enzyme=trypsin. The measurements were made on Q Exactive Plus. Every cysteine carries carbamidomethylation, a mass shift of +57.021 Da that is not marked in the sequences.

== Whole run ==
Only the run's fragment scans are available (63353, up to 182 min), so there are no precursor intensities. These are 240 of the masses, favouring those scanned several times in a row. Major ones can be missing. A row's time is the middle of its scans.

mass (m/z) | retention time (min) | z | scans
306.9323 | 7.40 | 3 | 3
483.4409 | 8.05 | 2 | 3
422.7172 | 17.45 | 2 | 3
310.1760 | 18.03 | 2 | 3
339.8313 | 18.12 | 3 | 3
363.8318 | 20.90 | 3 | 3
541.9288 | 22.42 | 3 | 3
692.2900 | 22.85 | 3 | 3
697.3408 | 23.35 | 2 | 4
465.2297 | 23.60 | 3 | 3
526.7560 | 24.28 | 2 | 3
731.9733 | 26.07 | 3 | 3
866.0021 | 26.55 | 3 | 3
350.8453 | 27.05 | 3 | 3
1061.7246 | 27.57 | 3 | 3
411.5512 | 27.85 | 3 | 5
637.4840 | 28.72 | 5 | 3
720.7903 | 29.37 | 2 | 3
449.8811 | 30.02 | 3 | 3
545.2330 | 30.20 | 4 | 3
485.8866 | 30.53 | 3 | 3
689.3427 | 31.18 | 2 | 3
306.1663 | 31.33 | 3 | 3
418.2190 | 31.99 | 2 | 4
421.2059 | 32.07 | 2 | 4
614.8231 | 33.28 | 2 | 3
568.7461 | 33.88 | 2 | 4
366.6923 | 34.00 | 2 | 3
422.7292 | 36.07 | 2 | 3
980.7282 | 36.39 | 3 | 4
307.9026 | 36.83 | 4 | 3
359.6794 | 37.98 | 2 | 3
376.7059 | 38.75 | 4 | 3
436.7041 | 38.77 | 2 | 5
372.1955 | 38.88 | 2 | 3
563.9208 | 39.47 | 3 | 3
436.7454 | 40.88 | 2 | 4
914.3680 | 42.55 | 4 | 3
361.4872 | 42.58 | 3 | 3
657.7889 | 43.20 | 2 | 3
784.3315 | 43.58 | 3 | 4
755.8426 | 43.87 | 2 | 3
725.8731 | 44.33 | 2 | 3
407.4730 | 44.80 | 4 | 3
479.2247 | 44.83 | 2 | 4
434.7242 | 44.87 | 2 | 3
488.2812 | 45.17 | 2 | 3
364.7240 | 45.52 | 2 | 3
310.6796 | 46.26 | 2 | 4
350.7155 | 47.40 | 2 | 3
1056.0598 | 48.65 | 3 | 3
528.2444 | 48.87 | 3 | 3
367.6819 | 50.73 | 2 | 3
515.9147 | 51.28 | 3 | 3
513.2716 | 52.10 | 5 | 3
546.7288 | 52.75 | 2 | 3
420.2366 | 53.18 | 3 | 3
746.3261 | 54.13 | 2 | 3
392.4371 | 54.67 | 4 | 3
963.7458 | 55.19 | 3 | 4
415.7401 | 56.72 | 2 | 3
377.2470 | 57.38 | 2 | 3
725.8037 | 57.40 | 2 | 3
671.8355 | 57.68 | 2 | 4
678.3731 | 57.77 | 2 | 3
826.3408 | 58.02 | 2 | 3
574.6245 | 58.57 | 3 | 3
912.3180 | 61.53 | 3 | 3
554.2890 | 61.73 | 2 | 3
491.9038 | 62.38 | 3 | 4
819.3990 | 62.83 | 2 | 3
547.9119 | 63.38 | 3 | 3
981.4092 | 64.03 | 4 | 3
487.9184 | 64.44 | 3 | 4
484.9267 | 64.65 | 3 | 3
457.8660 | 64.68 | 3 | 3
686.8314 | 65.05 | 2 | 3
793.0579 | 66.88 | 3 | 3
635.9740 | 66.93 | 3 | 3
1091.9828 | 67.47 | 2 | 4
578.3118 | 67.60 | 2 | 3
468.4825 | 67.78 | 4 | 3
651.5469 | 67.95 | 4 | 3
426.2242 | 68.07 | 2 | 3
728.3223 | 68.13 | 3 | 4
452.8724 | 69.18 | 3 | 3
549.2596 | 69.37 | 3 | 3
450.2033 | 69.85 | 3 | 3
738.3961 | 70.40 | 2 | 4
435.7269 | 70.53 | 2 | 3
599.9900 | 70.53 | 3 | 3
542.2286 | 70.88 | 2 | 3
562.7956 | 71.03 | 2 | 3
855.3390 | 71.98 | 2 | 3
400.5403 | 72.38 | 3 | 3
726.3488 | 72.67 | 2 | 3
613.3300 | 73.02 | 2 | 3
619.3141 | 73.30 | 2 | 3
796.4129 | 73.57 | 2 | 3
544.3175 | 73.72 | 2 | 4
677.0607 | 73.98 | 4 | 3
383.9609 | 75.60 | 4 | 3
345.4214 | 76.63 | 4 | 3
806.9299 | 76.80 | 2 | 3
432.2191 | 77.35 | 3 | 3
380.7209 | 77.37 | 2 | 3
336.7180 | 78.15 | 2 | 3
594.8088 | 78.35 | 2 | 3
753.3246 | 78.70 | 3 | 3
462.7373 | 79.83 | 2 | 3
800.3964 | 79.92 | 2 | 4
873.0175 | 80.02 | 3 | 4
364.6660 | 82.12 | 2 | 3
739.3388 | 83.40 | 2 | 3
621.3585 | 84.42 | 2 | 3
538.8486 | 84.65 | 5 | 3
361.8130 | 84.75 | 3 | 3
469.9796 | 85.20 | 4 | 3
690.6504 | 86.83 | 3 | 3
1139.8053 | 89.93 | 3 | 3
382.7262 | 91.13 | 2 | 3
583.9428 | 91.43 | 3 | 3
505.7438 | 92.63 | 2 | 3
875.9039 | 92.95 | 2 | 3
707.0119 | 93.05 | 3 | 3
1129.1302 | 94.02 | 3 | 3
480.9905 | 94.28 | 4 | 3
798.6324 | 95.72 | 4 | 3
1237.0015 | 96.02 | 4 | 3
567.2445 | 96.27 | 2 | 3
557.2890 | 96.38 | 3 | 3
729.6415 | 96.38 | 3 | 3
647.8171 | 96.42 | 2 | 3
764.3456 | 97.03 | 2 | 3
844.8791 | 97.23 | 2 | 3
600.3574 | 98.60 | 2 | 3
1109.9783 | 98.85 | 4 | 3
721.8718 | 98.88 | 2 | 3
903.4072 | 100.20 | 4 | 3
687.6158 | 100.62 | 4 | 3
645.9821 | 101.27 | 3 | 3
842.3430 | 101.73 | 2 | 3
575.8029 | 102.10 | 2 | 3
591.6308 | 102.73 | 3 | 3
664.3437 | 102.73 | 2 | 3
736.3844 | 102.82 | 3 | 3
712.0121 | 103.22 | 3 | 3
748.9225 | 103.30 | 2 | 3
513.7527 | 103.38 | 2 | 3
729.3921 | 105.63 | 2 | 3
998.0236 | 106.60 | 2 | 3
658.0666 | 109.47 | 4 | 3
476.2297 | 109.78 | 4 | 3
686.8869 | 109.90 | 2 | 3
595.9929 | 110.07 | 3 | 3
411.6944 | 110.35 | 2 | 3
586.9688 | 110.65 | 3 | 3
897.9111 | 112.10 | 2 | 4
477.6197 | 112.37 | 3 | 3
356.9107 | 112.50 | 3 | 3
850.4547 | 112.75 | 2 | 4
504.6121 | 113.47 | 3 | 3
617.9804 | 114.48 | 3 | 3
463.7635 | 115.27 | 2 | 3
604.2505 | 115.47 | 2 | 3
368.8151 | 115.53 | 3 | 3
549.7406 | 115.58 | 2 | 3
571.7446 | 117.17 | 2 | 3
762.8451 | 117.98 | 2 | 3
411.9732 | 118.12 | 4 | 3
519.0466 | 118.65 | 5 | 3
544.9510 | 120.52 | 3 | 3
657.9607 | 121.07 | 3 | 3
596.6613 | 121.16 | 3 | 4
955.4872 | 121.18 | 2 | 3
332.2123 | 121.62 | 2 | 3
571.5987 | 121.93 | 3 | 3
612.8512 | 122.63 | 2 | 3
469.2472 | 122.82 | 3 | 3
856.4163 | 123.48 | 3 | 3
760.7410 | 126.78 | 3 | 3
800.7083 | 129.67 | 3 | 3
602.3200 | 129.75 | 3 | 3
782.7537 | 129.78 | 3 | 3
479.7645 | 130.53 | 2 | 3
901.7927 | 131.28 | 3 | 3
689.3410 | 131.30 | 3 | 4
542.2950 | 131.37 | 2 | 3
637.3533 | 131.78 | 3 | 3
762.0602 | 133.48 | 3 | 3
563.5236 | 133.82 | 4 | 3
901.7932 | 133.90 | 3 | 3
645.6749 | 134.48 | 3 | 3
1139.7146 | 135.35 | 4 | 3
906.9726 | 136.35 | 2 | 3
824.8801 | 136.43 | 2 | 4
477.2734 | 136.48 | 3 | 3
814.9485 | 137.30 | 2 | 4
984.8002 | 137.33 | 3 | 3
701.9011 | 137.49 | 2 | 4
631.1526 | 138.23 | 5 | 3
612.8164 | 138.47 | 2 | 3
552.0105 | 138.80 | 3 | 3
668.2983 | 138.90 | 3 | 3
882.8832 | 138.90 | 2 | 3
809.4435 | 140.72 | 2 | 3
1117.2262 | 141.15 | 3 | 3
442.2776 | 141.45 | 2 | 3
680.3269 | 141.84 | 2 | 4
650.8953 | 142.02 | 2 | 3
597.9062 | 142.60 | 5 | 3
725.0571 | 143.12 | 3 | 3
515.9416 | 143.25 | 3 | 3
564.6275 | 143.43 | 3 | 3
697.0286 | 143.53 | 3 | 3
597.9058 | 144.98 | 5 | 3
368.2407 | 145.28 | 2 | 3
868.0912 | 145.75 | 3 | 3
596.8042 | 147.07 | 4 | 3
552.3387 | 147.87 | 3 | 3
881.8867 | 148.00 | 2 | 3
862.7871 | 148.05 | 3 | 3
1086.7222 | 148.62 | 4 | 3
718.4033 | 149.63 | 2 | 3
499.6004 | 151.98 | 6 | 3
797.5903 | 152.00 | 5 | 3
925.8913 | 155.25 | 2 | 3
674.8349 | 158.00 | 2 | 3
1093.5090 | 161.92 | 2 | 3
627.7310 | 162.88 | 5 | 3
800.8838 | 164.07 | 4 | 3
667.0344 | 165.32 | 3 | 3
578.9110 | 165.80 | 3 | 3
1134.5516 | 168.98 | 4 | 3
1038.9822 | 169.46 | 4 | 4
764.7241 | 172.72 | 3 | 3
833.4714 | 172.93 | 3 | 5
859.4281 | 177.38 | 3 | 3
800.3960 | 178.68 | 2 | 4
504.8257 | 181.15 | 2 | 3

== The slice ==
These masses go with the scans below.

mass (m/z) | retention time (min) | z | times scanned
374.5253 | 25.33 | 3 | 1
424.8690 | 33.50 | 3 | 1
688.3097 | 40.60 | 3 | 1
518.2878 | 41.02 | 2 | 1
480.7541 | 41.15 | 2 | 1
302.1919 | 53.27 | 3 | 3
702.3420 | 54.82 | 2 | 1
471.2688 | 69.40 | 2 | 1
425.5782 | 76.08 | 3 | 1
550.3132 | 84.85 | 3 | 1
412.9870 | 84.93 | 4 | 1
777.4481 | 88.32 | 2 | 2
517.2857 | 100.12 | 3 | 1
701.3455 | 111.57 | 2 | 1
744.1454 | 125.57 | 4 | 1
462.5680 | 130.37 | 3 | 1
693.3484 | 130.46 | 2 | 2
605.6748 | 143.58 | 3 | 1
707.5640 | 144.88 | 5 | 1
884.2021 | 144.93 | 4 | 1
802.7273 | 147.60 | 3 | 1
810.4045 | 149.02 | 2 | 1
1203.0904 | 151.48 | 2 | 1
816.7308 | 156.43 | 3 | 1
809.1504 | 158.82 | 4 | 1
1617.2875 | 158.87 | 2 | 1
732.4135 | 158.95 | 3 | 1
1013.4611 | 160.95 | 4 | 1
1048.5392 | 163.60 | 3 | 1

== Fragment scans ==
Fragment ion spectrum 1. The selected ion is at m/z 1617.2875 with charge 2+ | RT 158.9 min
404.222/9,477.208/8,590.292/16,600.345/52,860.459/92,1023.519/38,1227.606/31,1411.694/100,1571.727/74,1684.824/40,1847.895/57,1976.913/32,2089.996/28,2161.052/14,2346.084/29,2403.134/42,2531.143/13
Putative peptide: GGSFQLLQGGQALEYLCPSGFYPYPVQTR
Confidence in the match: very high, 99%
Fragment matches: 1411.694 is y12, 860.459 is y7, 1571.727 is y13, 1847.895 is y15, 600.345 is y5, 2403.134 is y21, 1684.824 is y14, 1023.519 is y8, 1976.913 is y16, 1227.606 is y10, 2346.084 is y20, 2089.996 is y17, 590.292 is b6, 2161.052 is y18, 404.222 is y3, 477.208 is b5

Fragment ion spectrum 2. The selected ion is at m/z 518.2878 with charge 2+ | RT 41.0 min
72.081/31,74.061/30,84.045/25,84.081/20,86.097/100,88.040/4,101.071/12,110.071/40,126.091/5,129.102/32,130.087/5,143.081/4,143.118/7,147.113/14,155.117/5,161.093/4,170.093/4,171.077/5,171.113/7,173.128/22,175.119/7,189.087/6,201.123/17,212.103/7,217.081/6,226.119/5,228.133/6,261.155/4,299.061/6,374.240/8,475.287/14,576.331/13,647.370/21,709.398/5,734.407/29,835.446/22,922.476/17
Putative peptide: LSTSATTNLK
Confidence in the match: very high, 99%
Fragment matches: 86.097 is immonium L/I, 129.102 is y1-H2O, 74.061 is immonium T, 734.407 is y7, 173.128 is a2, 835.446 is y8, 647.370 is y6, 84.081 is immonium K-NH3, 201.123 is b2, 922.476 is y9, 147.113 is y1, 475.287 is y4, 576.331 is y5, 374.240 is y3, 228.133 is NL internal, 189.087 is ST internal, 130.087 is y1-NH3, 171.077 is ST-H2O internal, 161.093 is ST-CO internal

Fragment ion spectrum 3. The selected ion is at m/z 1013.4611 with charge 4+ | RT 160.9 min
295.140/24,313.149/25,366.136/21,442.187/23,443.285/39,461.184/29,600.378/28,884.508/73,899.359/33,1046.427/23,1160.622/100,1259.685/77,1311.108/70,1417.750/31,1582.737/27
Putative peptide: QYWEYEFQQQPSQEECEGSSLSAVFEHFALLQR
Confidence in the match: high, 90%
Fragment matches: 1160.622 is y9, 1259.685 is y10, 884.508 is y7, 1311.108 is y23 2+, 899.359 is b6, 1417.750 is y12, 461.184 is b3-NH3, 600.378 is y5, 313.149 is QPS internal, 295.140 is QPS-H2O internal, 1046.427 is b7

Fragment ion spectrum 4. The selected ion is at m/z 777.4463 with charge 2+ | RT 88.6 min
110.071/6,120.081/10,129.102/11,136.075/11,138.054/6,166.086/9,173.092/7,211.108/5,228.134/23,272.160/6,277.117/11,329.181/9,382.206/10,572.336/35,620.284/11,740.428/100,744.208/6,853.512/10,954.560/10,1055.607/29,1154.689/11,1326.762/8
Putative peptide: VQTAVTTIPAPTNLK
Confidence in the match: very high, 99%
Fragment matches: 740.428 is y7, 572.336 is y5, 1055.607 is y10, 228.134 is b2, 129.102 is y1-H2O, 954.560 is y9, 853.512 is y8, 382.206 is b4-H2O, 329.181 is b3, 1326.762 is y13, 173.092 is TA internal, 272.160 is TAV internal, 211.108 is b2-NH3

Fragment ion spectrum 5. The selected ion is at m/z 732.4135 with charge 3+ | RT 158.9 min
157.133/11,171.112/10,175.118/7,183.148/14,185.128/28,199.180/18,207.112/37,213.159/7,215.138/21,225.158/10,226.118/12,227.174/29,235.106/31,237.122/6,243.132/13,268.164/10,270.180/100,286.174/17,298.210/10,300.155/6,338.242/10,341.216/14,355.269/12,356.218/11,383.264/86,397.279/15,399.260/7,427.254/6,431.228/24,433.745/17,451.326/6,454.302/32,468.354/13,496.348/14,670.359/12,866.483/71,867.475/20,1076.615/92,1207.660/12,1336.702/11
Putative peptide: AYITIALLEMPLPVTHSAVR
Confidence in the match: high, 90%
Fragment matches: 1076.615 is y10, 866.483 is y8, 207.112 is a2, 235.106 is b2, 431.228 is b4-H2O, 433.745 is y8 2+, 286.174 is TIA internal, 1207.660 is y11, 670.359 is y6, 1336.702 is y12, 356.218 is LLE internal, 298.210 is IAL internal, 268.164 is TIA-H2O internal, 175.118 is y1, 399.260 is ITIA internal, 427.254 is ALLE internal

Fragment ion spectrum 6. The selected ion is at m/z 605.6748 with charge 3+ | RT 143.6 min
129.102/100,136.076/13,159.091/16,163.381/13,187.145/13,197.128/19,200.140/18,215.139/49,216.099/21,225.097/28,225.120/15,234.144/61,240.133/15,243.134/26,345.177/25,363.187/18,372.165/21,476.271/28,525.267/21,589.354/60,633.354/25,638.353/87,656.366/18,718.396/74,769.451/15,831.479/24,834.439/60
Putative peptide: EIGKDLITNIELLESK
Confidence in the match: very high, 99%
Fragment matches: 129.102 is y1-H2O, 638.353 is b6-H2O, 718.396 is y6, 234.144 is y2, 589.354 is y5, 215.139 is a2, 476.271 is y4, 243.134 is b2, 345.177 is y3-H2O, 831.479 is y7, 525.267 is b5-H2O, 216.099 is TN internal, 363.187 is y3, 656.366 is b6, 769.451 is b7, 225.120 is b2-H2O

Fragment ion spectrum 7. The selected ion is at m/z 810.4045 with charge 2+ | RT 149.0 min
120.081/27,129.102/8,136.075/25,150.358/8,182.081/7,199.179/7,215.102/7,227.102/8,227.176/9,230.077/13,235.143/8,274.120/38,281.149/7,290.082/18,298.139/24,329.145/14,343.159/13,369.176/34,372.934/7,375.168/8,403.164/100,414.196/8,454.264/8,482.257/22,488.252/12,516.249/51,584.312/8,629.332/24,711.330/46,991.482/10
Putative peptide: ICELLPEAAINDVY
Confidence in the match: high, 90%
Fragment matches: 403.164 is b3, 516.249 is b4, 274.120 is b2, 369.176 is PEAA internal, 136.075 is immonium Y, 629.332 is b5, 298.139 is PEA internal, 482.257 is PEAAI internal, 290.082 is CE internal, 329.145 is NDV internal, 230.077 is ND internal, 343.159 is IND internal, 488.252 is a4, 227.176 is LL internal, 414.196 is AIND internal, 375.168 is a3, 227.102 is PE internal, 215.102 is DV internal, 281.149 is y2, 199.179 is LL-CO internal, 182.081 is y1

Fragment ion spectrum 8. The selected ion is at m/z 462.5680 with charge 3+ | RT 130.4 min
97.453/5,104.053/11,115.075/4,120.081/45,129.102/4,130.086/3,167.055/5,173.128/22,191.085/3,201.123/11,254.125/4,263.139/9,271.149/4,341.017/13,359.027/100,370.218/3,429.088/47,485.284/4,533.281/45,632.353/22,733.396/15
Putative peptide: MSLSSFTVNRPF
Confidence in the match: high, 90%
Fragment matches: 533.281 is y4, 120.081 is immonium F, 632.353 is y5, 733.396 is y6, 104.053 is immonium M, 263.139 is y2, 370.218 is VNR internal, 191.085 is a2

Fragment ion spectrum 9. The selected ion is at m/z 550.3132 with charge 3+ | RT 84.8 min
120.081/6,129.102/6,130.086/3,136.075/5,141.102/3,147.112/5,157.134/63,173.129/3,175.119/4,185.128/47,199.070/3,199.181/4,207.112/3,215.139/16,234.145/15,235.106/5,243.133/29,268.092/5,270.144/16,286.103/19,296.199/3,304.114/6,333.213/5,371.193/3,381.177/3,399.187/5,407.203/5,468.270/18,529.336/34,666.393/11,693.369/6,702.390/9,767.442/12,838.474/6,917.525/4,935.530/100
Putative peptide: ALLESSLPATHPVVSK
Confidence in the match: very high, 99%
Fragment matches: 935.530 is y9, 157.134 is a2, 185.128 is b2, 529.336 is y5, 243.133 is LE internal, 286.103 is ESS-H2O internal, 468.270 is y9 2+, 270.144 is PAT internal, 215.139 is LE-CO internal, 234.145 is y2, 767.442 is y7, 666.393 is y6, 838.474 is y8, 304.114 is ESS internal, 129.102 is y1-H2O, 147.112 is y1, 333.213 is y3, 407.203 is PATH internal, 917.525 is y9-H2O, 130.086 is y1-NH3, 296.199 is PVV internal

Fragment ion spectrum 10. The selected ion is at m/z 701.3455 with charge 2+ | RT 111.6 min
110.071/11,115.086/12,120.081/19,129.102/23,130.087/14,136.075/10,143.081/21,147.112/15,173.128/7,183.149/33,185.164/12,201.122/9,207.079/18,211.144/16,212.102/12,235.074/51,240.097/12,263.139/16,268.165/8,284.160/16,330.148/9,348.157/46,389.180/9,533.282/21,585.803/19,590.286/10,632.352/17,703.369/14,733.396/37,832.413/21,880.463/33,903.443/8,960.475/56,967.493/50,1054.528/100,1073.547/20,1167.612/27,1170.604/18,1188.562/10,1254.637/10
Against scan 8, this peptide measures about 15.99 Da heavier. The peaks in common include that scan's y2, y4, y5 and y6.
Putative peptide: M(ox)SLSSFTVNRPF
Confidence in the match: very high, 99%
Fragment matches: 1054.528 is y9, 235.074 is b2, 967.493 is y8, 348.157 is b3, 733.396 is y6, 880.463 is y7, 1167.612 is y10, 533.282 is y4, 120.081 is immonium F, 207.079 is a2, 632.352 is y5, 263.139 is y2, 284.160 is b3-CH4SO, 1254.637 is y11, 330.148 is b3-H2O, 201.122 is SL internal, 173.128 is SL-CO internal

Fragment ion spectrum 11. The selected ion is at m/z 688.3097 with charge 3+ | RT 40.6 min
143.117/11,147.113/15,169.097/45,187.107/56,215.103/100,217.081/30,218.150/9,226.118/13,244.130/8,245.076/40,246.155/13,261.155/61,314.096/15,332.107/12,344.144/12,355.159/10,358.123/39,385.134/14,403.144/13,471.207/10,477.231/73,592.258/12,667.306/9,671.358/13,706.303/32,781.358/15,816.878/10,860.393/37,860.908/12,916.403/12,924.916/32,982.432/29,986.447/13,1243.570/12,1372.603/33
Putative peptide: VDESAVEERENVNDSENK
Confidence in the match: very high, 99%
Fragment matches: 215.103 is b2, 477.231 is y4, 261.155 is y2, 187.107 is a2, 245.076 is DE internal, 860.393 is y15 2+, 706.303 is y6, 924.916 is y16 2+, 217.081 is ES internal, 982.432 is y17 2+, 314.096 is DES-H2O internal, 781.358 is y13 2+, 147.113 is y1, 403.144 is DESA internal, 332.107 is DES internal, 592.258 is y5, 916.403 is y16-NH3 2+, 344.144 is b3, 816.878 is y14 2+, 667.306 is y11 2+, 244.130 is y2-NH3

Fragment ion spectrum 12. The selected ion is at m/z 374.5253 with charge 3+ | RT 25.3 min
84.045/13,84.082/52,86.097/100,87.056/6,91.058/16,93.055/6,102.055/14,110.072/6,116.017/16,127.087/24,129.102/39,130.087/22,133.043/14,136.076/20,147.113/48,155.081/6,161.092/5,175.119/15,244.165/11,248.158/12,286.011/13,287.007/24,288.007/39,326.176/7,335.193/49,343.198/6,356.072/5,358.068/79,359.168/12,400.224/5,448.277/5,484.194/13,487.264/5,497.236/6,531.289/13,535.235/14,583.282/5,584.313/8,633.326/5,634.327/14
Putative peptide: KDVGNCISTK
Confidence in the match: very high, 99%
Fragment matches: 86.097 is immonium L/I, 84.082 is immonium K-NH3, 335.193 is y3, 147.113 is y1, 129.102 is y1-H2O, 130.087 is y1-NH3, 133.043 is immonium C(cam), 248.158 is y2, 497.236 is y9 2+, 87.056 is immonium N, 343.198 is b3, 400.224 is b4, 448.277 is y4

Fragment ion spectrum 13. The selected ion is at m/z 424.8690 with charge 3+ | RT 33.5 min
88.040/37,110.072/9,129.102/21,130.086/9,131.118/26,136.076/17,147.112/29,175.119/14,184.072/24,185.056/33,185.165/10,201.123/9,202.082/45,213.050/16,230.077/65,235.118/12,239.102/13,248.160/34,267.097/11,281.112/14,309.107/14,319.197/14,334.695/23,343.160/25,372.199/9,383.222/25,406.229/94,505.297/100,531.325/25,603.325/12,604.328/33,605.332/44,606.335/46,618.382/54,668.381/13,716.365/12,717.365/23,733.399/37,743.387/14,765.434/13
Putative peptide: DNYDPHDLKR
Confidence in the match: very high, 98%
Fragment matches: 230.077 is b2, 202.082 is a2, 88.040 is a1, 531.325 is y4, 383.222 is y6 2+, 334.695 is y5 2+, 136.076 is immonium Y, 213.050 is b2-NH3, 175.119 is y1, 668.381 is y5, 765.434 is y6, 110.072 is immonium H

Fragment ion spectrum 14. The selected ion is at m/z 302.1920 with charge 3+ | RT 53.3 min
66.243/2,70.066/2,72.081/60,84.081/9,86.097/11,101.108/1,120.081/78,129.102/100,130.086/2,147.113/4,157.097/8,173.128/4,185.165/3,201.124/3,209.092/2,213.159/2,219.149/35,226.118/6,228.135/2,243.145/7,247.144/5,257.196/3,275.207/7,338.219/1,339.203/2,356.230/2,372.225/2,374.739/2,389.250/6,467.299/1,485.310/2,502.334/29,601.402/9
Putative peptide: GVFVLNKK
Confidence in the match: very high, 99%
Fragment matches: 129.102 is a2, 120.081 is immonium F, 72.081 is immonium V, 219.149 is VF-CO internal, 502.334 is y4, 86.097 is immonium L/I, 601.402 is y5, 84.081 is immonium K-NH3, 157.097 is b2, 275.207 is y2, 243.145 is NK internal, 389.250 is y3, 247.144 is VF internal, 147.113 is y1, 257.196 is y2-H2O, 185.165 is VL-CO internal, 356.230 is LNK internal, 485.310 is y4-NH3, 228.135 is LN internal, 372.225 is y3-NH3, 130.086 is y1-NH3, 374.739 is y6 2+, 213.159 is VL internal, 101.108 is immonium K

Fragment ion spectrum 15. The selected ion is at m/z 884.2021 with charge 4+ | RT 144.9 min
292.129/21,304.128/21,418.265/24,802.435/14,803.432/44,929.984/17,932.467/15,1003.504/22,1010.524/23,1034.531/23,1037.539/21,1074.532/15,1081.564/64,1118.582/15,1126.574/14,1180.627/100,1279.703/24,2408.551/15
Putative peptide: GTYQNNELKHIYTISYTDLVVASYRADTVAK
Confidence in the match: low, 60%
Not ruled out: none of these - low, 40%
Fragment matches: 1180.627 is y11, 1081.564 is y10, 1279.703 is y12, 418.265 is y4, 1010.524 is y9, 304.128 is b3-H2O, 292.129 is YQ internal, 929.984 is y17 2+, 1118.582 is y20 2+

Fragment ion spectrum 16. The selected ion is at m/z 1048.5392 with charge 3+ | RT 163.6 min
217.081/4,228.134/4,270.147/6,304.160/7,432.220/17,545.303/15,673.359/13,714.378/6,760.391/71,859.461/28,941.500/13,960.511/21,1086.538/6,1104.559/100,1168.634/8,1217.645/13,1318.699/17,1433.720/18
Putative peptide: SSLGQQLNLNLLENWDTLGSTVSQLQER
Confidence in the match: very high, 99%
Fragment matches: 1104.559 is y10, 760.391 is y6, 859.461 is y7, 960.511 is y8, 1433.720 is y13, 432.220 is y3, 1318.699 is y12, 545.303 is y4, 941.500 is b9, 1217.645 is y11, 673.359 is y5, 1168.634 is b11, 304.160 is y2, 714.378 is b7, 270.147 is b3-H2O, 1086.538 is y10-H2O, 228.134 is LN internal, 217.081 is DT internal

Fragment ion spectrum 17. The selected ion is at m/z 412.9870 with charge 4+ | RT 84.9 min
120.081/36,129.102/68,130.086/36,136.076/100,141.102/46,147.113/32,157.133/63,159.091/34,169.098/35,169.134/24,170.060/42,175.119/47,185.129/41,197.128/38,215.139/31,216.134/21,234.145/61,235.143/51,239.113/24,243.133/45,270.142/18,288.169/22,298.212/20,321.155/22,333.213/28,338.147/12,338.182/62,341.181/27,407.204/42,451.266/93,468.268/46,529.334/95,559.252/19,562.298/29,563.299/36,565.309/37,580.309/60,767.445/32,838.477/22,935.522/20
Same neutral mass as scan 9, at another charge and at about the same time. Shared peaks include scan 9's y1, y2, y3, y5, y7, y8, y9 and y9 2+.
Putative peptide: ALLESSLPATHPVVSK
Confidence in the match: very high, 99%
Fragment matches: 529.334 is y5, 129.102 is y1-H2O, 157.133 is a2, 234.145 is y2, 468.268 is y9 2+, 407.204 is PATH internal, 185.129 is b2, 130.086 is y1-NH3, 767.445 is y7, 147.113 is y1, 333.213 is y3, 838.477 is y8, 216.134 is y2-H2O, 298.212 is b3, 935.522 is y9, 270.142 is PAT internal

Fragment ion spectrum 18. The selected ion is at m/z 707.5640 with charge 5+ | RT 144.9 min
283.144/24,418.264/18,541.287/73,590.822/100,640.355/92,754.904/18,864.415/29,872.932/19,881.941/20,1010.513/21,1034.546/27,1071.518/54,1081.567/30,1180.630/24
Putative peptide: GTYQNNELKHIYTISYTDLVVASYRADTVAK
Confidence in the match: low, 60%
Not ruled out: none of these - low, 40%
Fragment matches: 590.822 is y11 2+, 640.355 is y12 2+, 541.287 is y10 2+, 1071.518 is b18 2+, 1081.567 is y10, 1180.630 is y11, 1010.513 is y9, 881.941 is b15 2+, 872.932 is b15-H2O 2+, 418.264 is y4

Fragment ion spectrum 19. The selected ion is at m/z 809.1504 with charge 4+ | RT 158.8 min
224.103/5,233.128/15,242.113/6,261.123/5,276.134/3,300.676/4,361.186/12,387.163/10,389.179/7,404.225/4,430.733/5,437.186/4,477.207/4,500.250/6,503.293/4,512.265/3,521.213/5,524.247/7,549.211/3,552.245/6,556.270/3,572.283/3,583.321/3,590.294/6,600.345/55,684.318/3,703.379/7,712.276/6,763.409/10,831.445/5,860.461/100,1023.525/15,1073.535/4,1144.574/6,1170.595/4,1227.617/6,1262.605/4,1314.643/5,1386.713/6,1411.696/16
The same neutral mass as scan 1, in a different charge state and at about the same time. The peaks in common include scan 1's b5, b6, y3, y5, y7, y8, y10 and y12.
Putative peptide: GGSFQLLQGGQALEYLCPSGFYPYPVQTR
Confidence in the match: very high, 99%
Fragment matches: 860.461 is y7, 600.345 is y5, 1411.696 is y12, 1023.525 is y8, 233.128 is YP-CO internal, 763.409 is y6, 389.179 is PSGF internal, 703.379 is b7, 242.113 is PSG internal, 1386.713 is b14, 1144.574 is b12, 590.294 is b6, 1227.617 is y10, 552.245 is PSGFY internal, 1314.643 is y11, 261.123 is YP internal, 430.733 is y7 2+, 224.103 is PSG-H2O internal, 300.676 is y5 2+, 1170.595 is y9, 1073.535 is b11, 404.225 is y3, 503.293 is y4, 477.207 is b5, 437.186 is YLC internal, 583.321 is y5-NH3, 572.283 is b6-H2O, 512.265 is y8 2+, 276.134 is FQ internal

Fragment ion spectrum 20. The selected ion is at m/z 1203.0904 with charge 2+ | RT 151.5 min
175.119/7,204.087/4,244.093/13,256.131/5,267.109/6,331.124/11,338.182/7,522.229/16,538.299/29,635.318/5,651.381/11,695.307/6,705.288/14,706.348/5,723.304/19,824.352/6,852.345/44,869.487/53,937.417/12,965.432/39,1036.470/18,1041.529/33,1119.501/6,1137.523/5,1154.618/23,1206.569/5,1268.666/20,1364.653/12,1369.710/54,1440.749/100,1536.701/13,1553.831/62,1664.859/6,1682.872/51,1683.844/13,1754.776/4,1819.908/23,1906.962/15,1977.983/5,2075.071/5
Putative peptide: DQSPASHEIATNLGDFAISLYR
Confidence in the match: very high, 99%
Fragment matches: 1440.749 is y13, 1553.831 is y14, 1369.710 is y12, 869.487 is y7, 1682.872 is y15, 852.345 is b8, 965.432 is b9, 1041.529 is y9, 538.299 is y4, 1154.618 is y10, 1268.666 is y11, 723.304 is b7, 1036.470 is b10, 522.229 is PASHE internal, 1906.962 is y17, 705.288 is b7-H2O, 1536.701 is b15, 244.093 is b2, 1364.653 is b13, 331.124 is b3, 651.381 is y5, 338.182 is y2, 175.119 is y1, 1664.859 is y15-H2O, 267.109 is HE internal, 695.307 is a7, 1119.501 is b11-H2O, 824.352 is a8, 2075.071 is y19, 1137.523 is b11, 635.318 is PASHEI internal, 256.131 is SPA internal, 1977.983 is y18

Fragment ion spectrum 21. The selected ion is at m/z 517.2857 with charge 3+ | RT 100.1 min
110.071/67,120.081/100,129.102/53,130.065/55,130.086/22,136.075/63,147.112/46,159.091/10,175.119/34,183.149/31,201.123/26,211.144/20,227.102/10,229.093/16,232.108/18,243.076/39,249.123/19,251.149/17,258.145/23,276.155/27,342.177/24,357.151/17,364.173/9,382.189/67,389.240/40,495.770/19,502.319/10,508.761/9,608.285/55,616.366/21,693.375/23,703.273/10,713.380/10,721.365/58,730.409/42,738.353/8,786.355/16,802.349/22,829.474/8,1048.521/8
Putative peptide: MIHPEIVNNIIEK
Confidence in the match: very high, 99%
Fragment matches: 382.189 is b3, 110.071 is immonium H, 721.365 is b6, 608.285 is b5, 129.102 is y1-H2O, 147.112 is y1, 730.409 is y6, 389.240 is y3, 276.155 is y2, 342.177 is NNI internal, 258.145 is y2-H2O, 693.375 is a6, 130.086 is y1-NH3, 616.366 is y5, 251.149 is IH internal, 229.093 is NN internal, 227.102 is PE internal, 713.380 is y6-NH3, 502.319 is y4, 364.173 is b3-H2O, 829.474 is y7, 1048.521 is b9

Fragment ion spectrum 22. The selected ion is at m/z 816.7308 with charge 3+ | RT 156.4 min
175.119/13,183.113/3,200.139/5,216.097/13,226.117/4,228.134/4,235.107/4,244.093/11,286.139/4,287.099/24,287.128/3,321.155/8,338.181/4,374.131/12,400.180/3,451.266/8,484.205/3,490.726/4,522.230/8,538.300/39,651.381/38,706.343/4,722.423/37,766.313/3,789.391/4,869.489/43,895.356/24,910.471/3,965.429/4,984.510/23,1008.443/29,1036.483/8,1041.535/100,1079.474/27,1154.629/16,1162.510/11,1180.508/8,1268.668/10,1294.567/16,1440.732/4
Compared with scan 20, this peptide measures about 43.00 Da heavier. Recurring here: scan 20's y2, y4, y5, y7, y9, y10, y11 and y13. Moved by the same mass: that scan's b2 to 287.099, b3 to 374.131, b7 to 766.313, b8 to 895.356, b9 to 1008.443.
Putative peptide: (carb)-DQSPASHEIATNLGDFAISLYR
Confidence in the match: high, 85%
Not ruled out: none of these - very low, 15%
Fragment matches: 1041.535 is y9, 869.489 is y7, 538.300 is y4, 651.381 is y5, 722.423 is y6, 1008.443 is b9, 1079.474 is b10, 287.099 is b2, 895.356 is b8, 984.510 is y8, 1154.629 is y10, 1294.567 is b12, 175.119 is y1, 216.097 is QS internal, 374.131 is b3, 1162.510 is b11-H2O, 1268.668 is y11, 1180.508 is b11, 321.155 is y2-NH3, 522.230 is PASHE internal, 451.266 is y3, 200.139 is NL-CO internal, 1440.732 is y13, 228.134 is NL internal, 286.139 is LGD internal, 338.181 is y2, 766.313 is b7, 910.471 is y16 2+, 400.180 is NLGD internal

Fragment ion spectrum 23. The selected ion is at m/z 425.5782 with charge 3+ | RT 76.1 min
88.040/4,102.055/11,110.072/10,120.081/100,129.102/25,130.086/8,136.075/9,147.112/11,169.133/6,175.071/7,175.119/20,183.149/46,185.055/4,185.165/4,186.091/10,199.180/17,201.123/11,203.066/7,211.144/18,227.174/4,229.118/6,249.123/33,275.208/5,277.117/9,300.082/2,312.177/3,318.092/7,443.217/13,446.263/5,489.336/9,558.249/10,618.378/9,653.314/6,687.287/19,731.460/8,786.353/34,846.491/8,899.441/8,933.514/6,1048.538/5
Putative peptide: LLDSDLETLKK
Confidence in the match: very high, 99%
Fragment matches: 129.102 is y1-H2O, 199.180 is a2, 102.055 is immonium E, 147.112 is y1, 618.378 is y5, 489.336 is y4, 731.460 is y6, 130.086 is y1-NH3, 846.491 is y7, 933.514 is y8, 275.208 is y2, 1048.538 is y9, 88.040 is immonium D, 227.174 is b2

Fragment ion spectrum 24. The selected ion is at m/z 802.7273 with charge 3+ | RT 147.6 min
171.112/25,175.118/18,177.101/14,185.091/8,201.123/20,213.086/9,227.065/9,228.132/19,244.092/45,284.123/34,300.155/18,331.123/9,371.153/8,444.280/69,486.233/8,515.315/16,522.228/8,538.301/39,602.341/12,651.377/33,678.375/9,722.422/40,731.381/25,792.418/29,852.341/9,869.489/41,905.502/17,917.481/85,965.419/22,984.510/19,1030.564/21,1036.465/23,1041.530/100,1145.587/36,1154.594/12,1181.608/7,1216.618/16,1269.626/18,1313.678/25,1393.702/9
Compared with scan 20, the neutral mass is about 0.99 Da heavier. The peaks in common include that scan's b8, b9, b10, y1, y4, y5, y7 and y9.
Putative peptide: DQSPASHEIATN(deam)LGDFAISLYR
Confidence in the match: low, 50%
Not ruled out: DQSPASHEIATNLGDFAISLYR at M+1 - low, 45%
A deamidated peptide is hard to tell from a heavier isotope of the unmodified one.
Fragment matches (best match): 1041.530 is y9, 244.092 is b2, 869.489 is y7, 722.422 is y6, 538.301 is y4, 651.377 is y5, 171.112 is LG internal, 1036.465 is b10, 965.419 is b9, 201.123 is IS internal, 984.510 is y8, 175.118 is y1, 1269.626 is y11, 331.123 is b3, 852.341 is b8, 227.065 is b2-NH3, 522.228 is PASHE internal, 185.091 is SP internal

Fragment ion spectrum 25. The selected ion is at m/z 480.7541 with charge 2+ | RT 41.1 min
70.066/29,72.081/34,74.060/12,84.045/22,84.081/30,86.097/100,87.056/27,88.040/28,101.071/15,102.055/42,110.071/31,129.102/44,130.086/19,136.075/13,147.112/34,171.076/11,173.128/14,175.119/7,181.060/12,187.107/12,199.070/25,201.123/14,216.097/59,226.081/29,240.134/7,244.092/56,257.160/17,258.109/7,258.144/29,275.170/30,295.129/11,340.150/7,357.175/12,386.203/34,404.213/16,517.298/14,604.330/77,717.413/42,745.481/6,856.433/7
Putative peptide: NEISIEQK
Confidence in the match: very high, 99%
Fragment matches: 86.097 is immonium L/I, 604.330 is y5, 216.097 is a2, 244.092 is b2, 129.102 is y1-H2O, 102.055 is immonium E, 717.413 is y6, 386.203 is y3-H2O, 147.112 is y1, 275.170 is y2, 84.081 is immonium K-NH3, 258.144 is y2-NH3, 226.081 is b2-H2O, 87.056 is a1, 84.045 is immonium E-H2O, 130.086 is y1-NH3, 257.160 is y2-H2O, 404.213 is y3, 101.071 is immonium Q, 201.123 is IS internal, 173.128 is IS-CO internal, 517.298 is y4, 357.175 is b3, 340.150 is b3-NH3, 258.109 is EQ internal

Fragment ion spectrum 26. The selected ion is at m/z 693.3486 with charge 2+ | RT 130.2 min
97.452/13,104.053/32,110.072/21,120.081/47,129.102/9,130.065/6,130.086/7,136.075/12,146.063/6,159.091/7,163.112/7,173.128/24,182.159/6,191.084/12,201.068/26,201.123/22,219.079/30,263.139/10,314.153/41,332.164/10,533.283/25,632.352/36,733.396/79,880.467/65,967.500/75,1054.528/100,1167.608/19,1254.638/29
Same neutral mass as scan 8, in a different charge state and at about the same time. Recurring here: scan 8's y2, y4, y5 and y6.
Putative peptide: MSLSSFTVNRPF
Confidence in the match: very high, 99%
Fragment matches: 1054.528 is y9, 733.396 is y6, 967.500 is y8, 880.467 is y7, 120.081 is immonium F, 314.153 is b3-H2O, 632.352 is y5, 104.053 is immonium M, 219.079 is b2, 1254.638 is y11, 201.068 is b2-H2O, 533.283 is y4, 173.128 is SL-CO internal, 201.123 is SL internal, 1167.608 is y10, 191.084 is a2, 332.164 is b3, 263.139 is y2

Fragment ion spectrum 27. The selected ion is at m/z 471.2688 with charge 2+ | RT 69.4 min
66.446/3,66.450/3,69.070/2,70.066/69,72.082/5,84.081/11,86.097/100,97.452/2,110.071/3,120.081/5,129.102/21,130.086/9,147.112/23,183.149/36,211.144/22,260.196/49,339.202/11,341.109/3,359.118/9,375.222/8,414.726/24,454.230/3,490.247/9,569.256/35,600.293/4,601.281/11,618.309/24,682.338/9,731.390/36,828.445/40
Putative peptide: IPLQDDLK
Confidence in the match: very high, 99%
Fragment matches: 86.097 is immonium L/I, 70.066 is immonium P, 260.196 is y2, 828.445 is y7, 731.390 is y6, 183.149 is a2, 569.256 is PLQDD internal, 618.309 is y5, 414.726 is y7 2+, 147.112 is y1, 211.144 is b2, 129.102 is y1-H2O, 339.202 is PLQ internal, 84.081 is immonium K-NH3, 601.281 is y5-NH3, 490.247 is y4, 130.086 is y1-NH3, 682.338 is b6, 359.118 is QDD internal, 375.222 is y3, 600.293 is y5-H2O, 454.230 is PLQD internal

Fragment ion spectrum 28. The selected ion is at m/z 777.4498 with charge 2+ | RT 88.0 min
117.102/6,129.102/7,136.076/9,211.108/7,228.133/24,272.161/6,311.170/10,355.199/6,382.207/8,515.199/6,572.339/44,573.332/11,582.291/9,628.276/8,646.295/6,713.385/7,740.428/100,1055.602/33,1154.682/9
Same precursor as scan 4. Shared peaks include scan 4's b2, y5, y7 and y10.
Putative peptide: VQTAVTTIPAPTNLK
Confidence in the match: high, 90%
Fragment matches: 740.428 is y7, 572.339 is y5, 1055.602 is y10, 228.133 is b2, 311.170 is b3-H2O, 1154.682 is y11, 382.207 is b4-H2O, 129.102 is y1-H2O, 211.108 is b2-NH3, 272.161 is TAV internal

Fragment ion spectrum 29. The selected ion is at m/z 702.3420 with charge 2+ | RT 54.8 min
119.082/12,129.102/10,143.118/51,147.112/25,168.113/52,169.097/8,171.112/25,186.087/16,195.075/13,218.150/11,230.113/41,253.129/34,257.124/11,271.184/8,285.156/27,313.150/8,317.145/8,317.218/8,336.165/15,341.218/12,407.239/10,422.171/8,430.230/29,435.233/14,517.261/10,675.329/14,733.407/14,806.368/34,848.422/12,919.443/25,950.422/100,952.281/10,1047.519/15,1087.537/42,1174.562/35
Putative peptide: TQSPAIMSASPGEK
Confidence in the match: very high, 98%
Fragment matches: 1087.537 is y11, 230.113 is b2, 1174.562 is y12, 806.368 is y8, 430.230 is y4, 147.112 is y1, 919.443 is y9, 675.329 is y7, 517.261 is y5, 129.102 is y1-H2O, 313.150 is QSP internal, 317.145 is b3

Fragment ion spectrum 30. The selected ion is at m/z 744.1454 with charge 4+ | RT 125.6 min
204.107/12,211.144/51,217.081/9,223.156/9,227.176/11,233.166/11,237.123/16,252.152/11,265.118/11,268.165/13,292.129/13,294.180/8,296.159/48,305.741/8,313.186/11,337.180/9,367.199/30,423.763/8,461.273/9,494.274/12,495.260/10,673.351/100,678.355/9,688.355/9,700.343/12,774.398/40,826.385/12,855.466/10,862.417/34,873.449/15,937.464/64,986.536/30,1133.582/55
Putative peptide: IPITYNNGILFIHTDKPVYTPDQSVK
Confidence in the match: high, 90%
Fragment matches: 673.351 is y6, 937.464 is y8, 1133.582 is y10, 211.144 is b2, 774.398 is y7, 986.536 is b9, 237.123 is TY-CO internal, 873.449 is b8, 265.118 is TY internal, 227.176 is IL internal, 337.180 is y6 2+, 217.081 is TD internal, 461.273 is y4

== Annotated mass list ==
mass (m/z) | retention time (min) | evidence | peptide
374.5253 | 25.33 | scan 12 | KDVGNCISTK
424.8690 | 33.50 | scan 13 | DNYDPHDLKR
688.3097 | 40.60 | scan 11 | VDESAVEERENVNDSENK
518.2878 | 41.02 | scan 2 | LSTSATTNLK
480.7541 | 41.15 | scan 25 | NEISIEQK
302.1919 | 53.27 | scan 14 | GVFVLNKK
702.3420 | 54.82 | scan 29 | TQSPAIMSASPGEK
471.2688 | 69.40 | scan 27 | IPLQDDLK
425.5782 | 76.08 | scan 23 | LLDSDLETLKK
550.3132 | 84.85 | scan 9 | ALLESSLPATHPVVSK
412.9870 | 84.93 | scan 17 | ALLESSLPATHPVVSK
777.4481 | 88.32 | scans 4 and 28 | VQTAVTTIPAPTNLK
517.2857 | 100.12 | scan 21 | MIHPEIVNNIIEK
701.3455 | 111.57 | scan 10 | M(ox)SLSSFTVNRPF
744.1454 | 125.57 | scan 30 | IPITYNNGILFIHTDKPVYTPDQSVK
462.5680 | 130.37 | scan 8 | MSLSSFTVNRPF
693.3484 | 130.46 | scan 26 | MSLSSFTVNRPF
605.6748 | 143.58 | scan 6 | EIGKDLITNIELLESK
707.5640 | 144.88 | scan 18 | GTYQNNELKHIYTISYTDLVVASYRADTVAK (uncertain)
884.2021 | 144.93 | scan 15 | GTYQNNELKHIYTISYTDLVVASYRADTVAK (uncertain)
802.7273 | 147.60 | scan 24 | DQSPASHEIATN(deam)LGDFAISLYR (uncertain)
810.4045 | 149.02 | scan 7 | ICELLPEAAINDVY
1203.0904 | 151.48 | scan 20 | DQSPASHEIATNLGDFAISLYR
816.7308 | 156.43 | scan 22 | (carb)-DQSPASHEIATNLGDFAISLYR
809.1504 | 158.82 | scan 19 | GGSFQLLQGGQALEYLCPSGFYPYPVQTR
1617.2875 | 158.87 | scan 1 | GGSFQLLQGGQALEYLCPSGFYPYPVQTR
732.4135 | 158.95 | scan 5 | AYITIALLEMPLPVTHSAVR
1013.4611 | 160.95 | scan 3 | QYWEYEFQQQPSQEECEGSSLSAVFEHFALLQR
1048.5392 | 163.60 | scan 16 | SSLGQQLNLNLLENWDTLGSTVSQLQER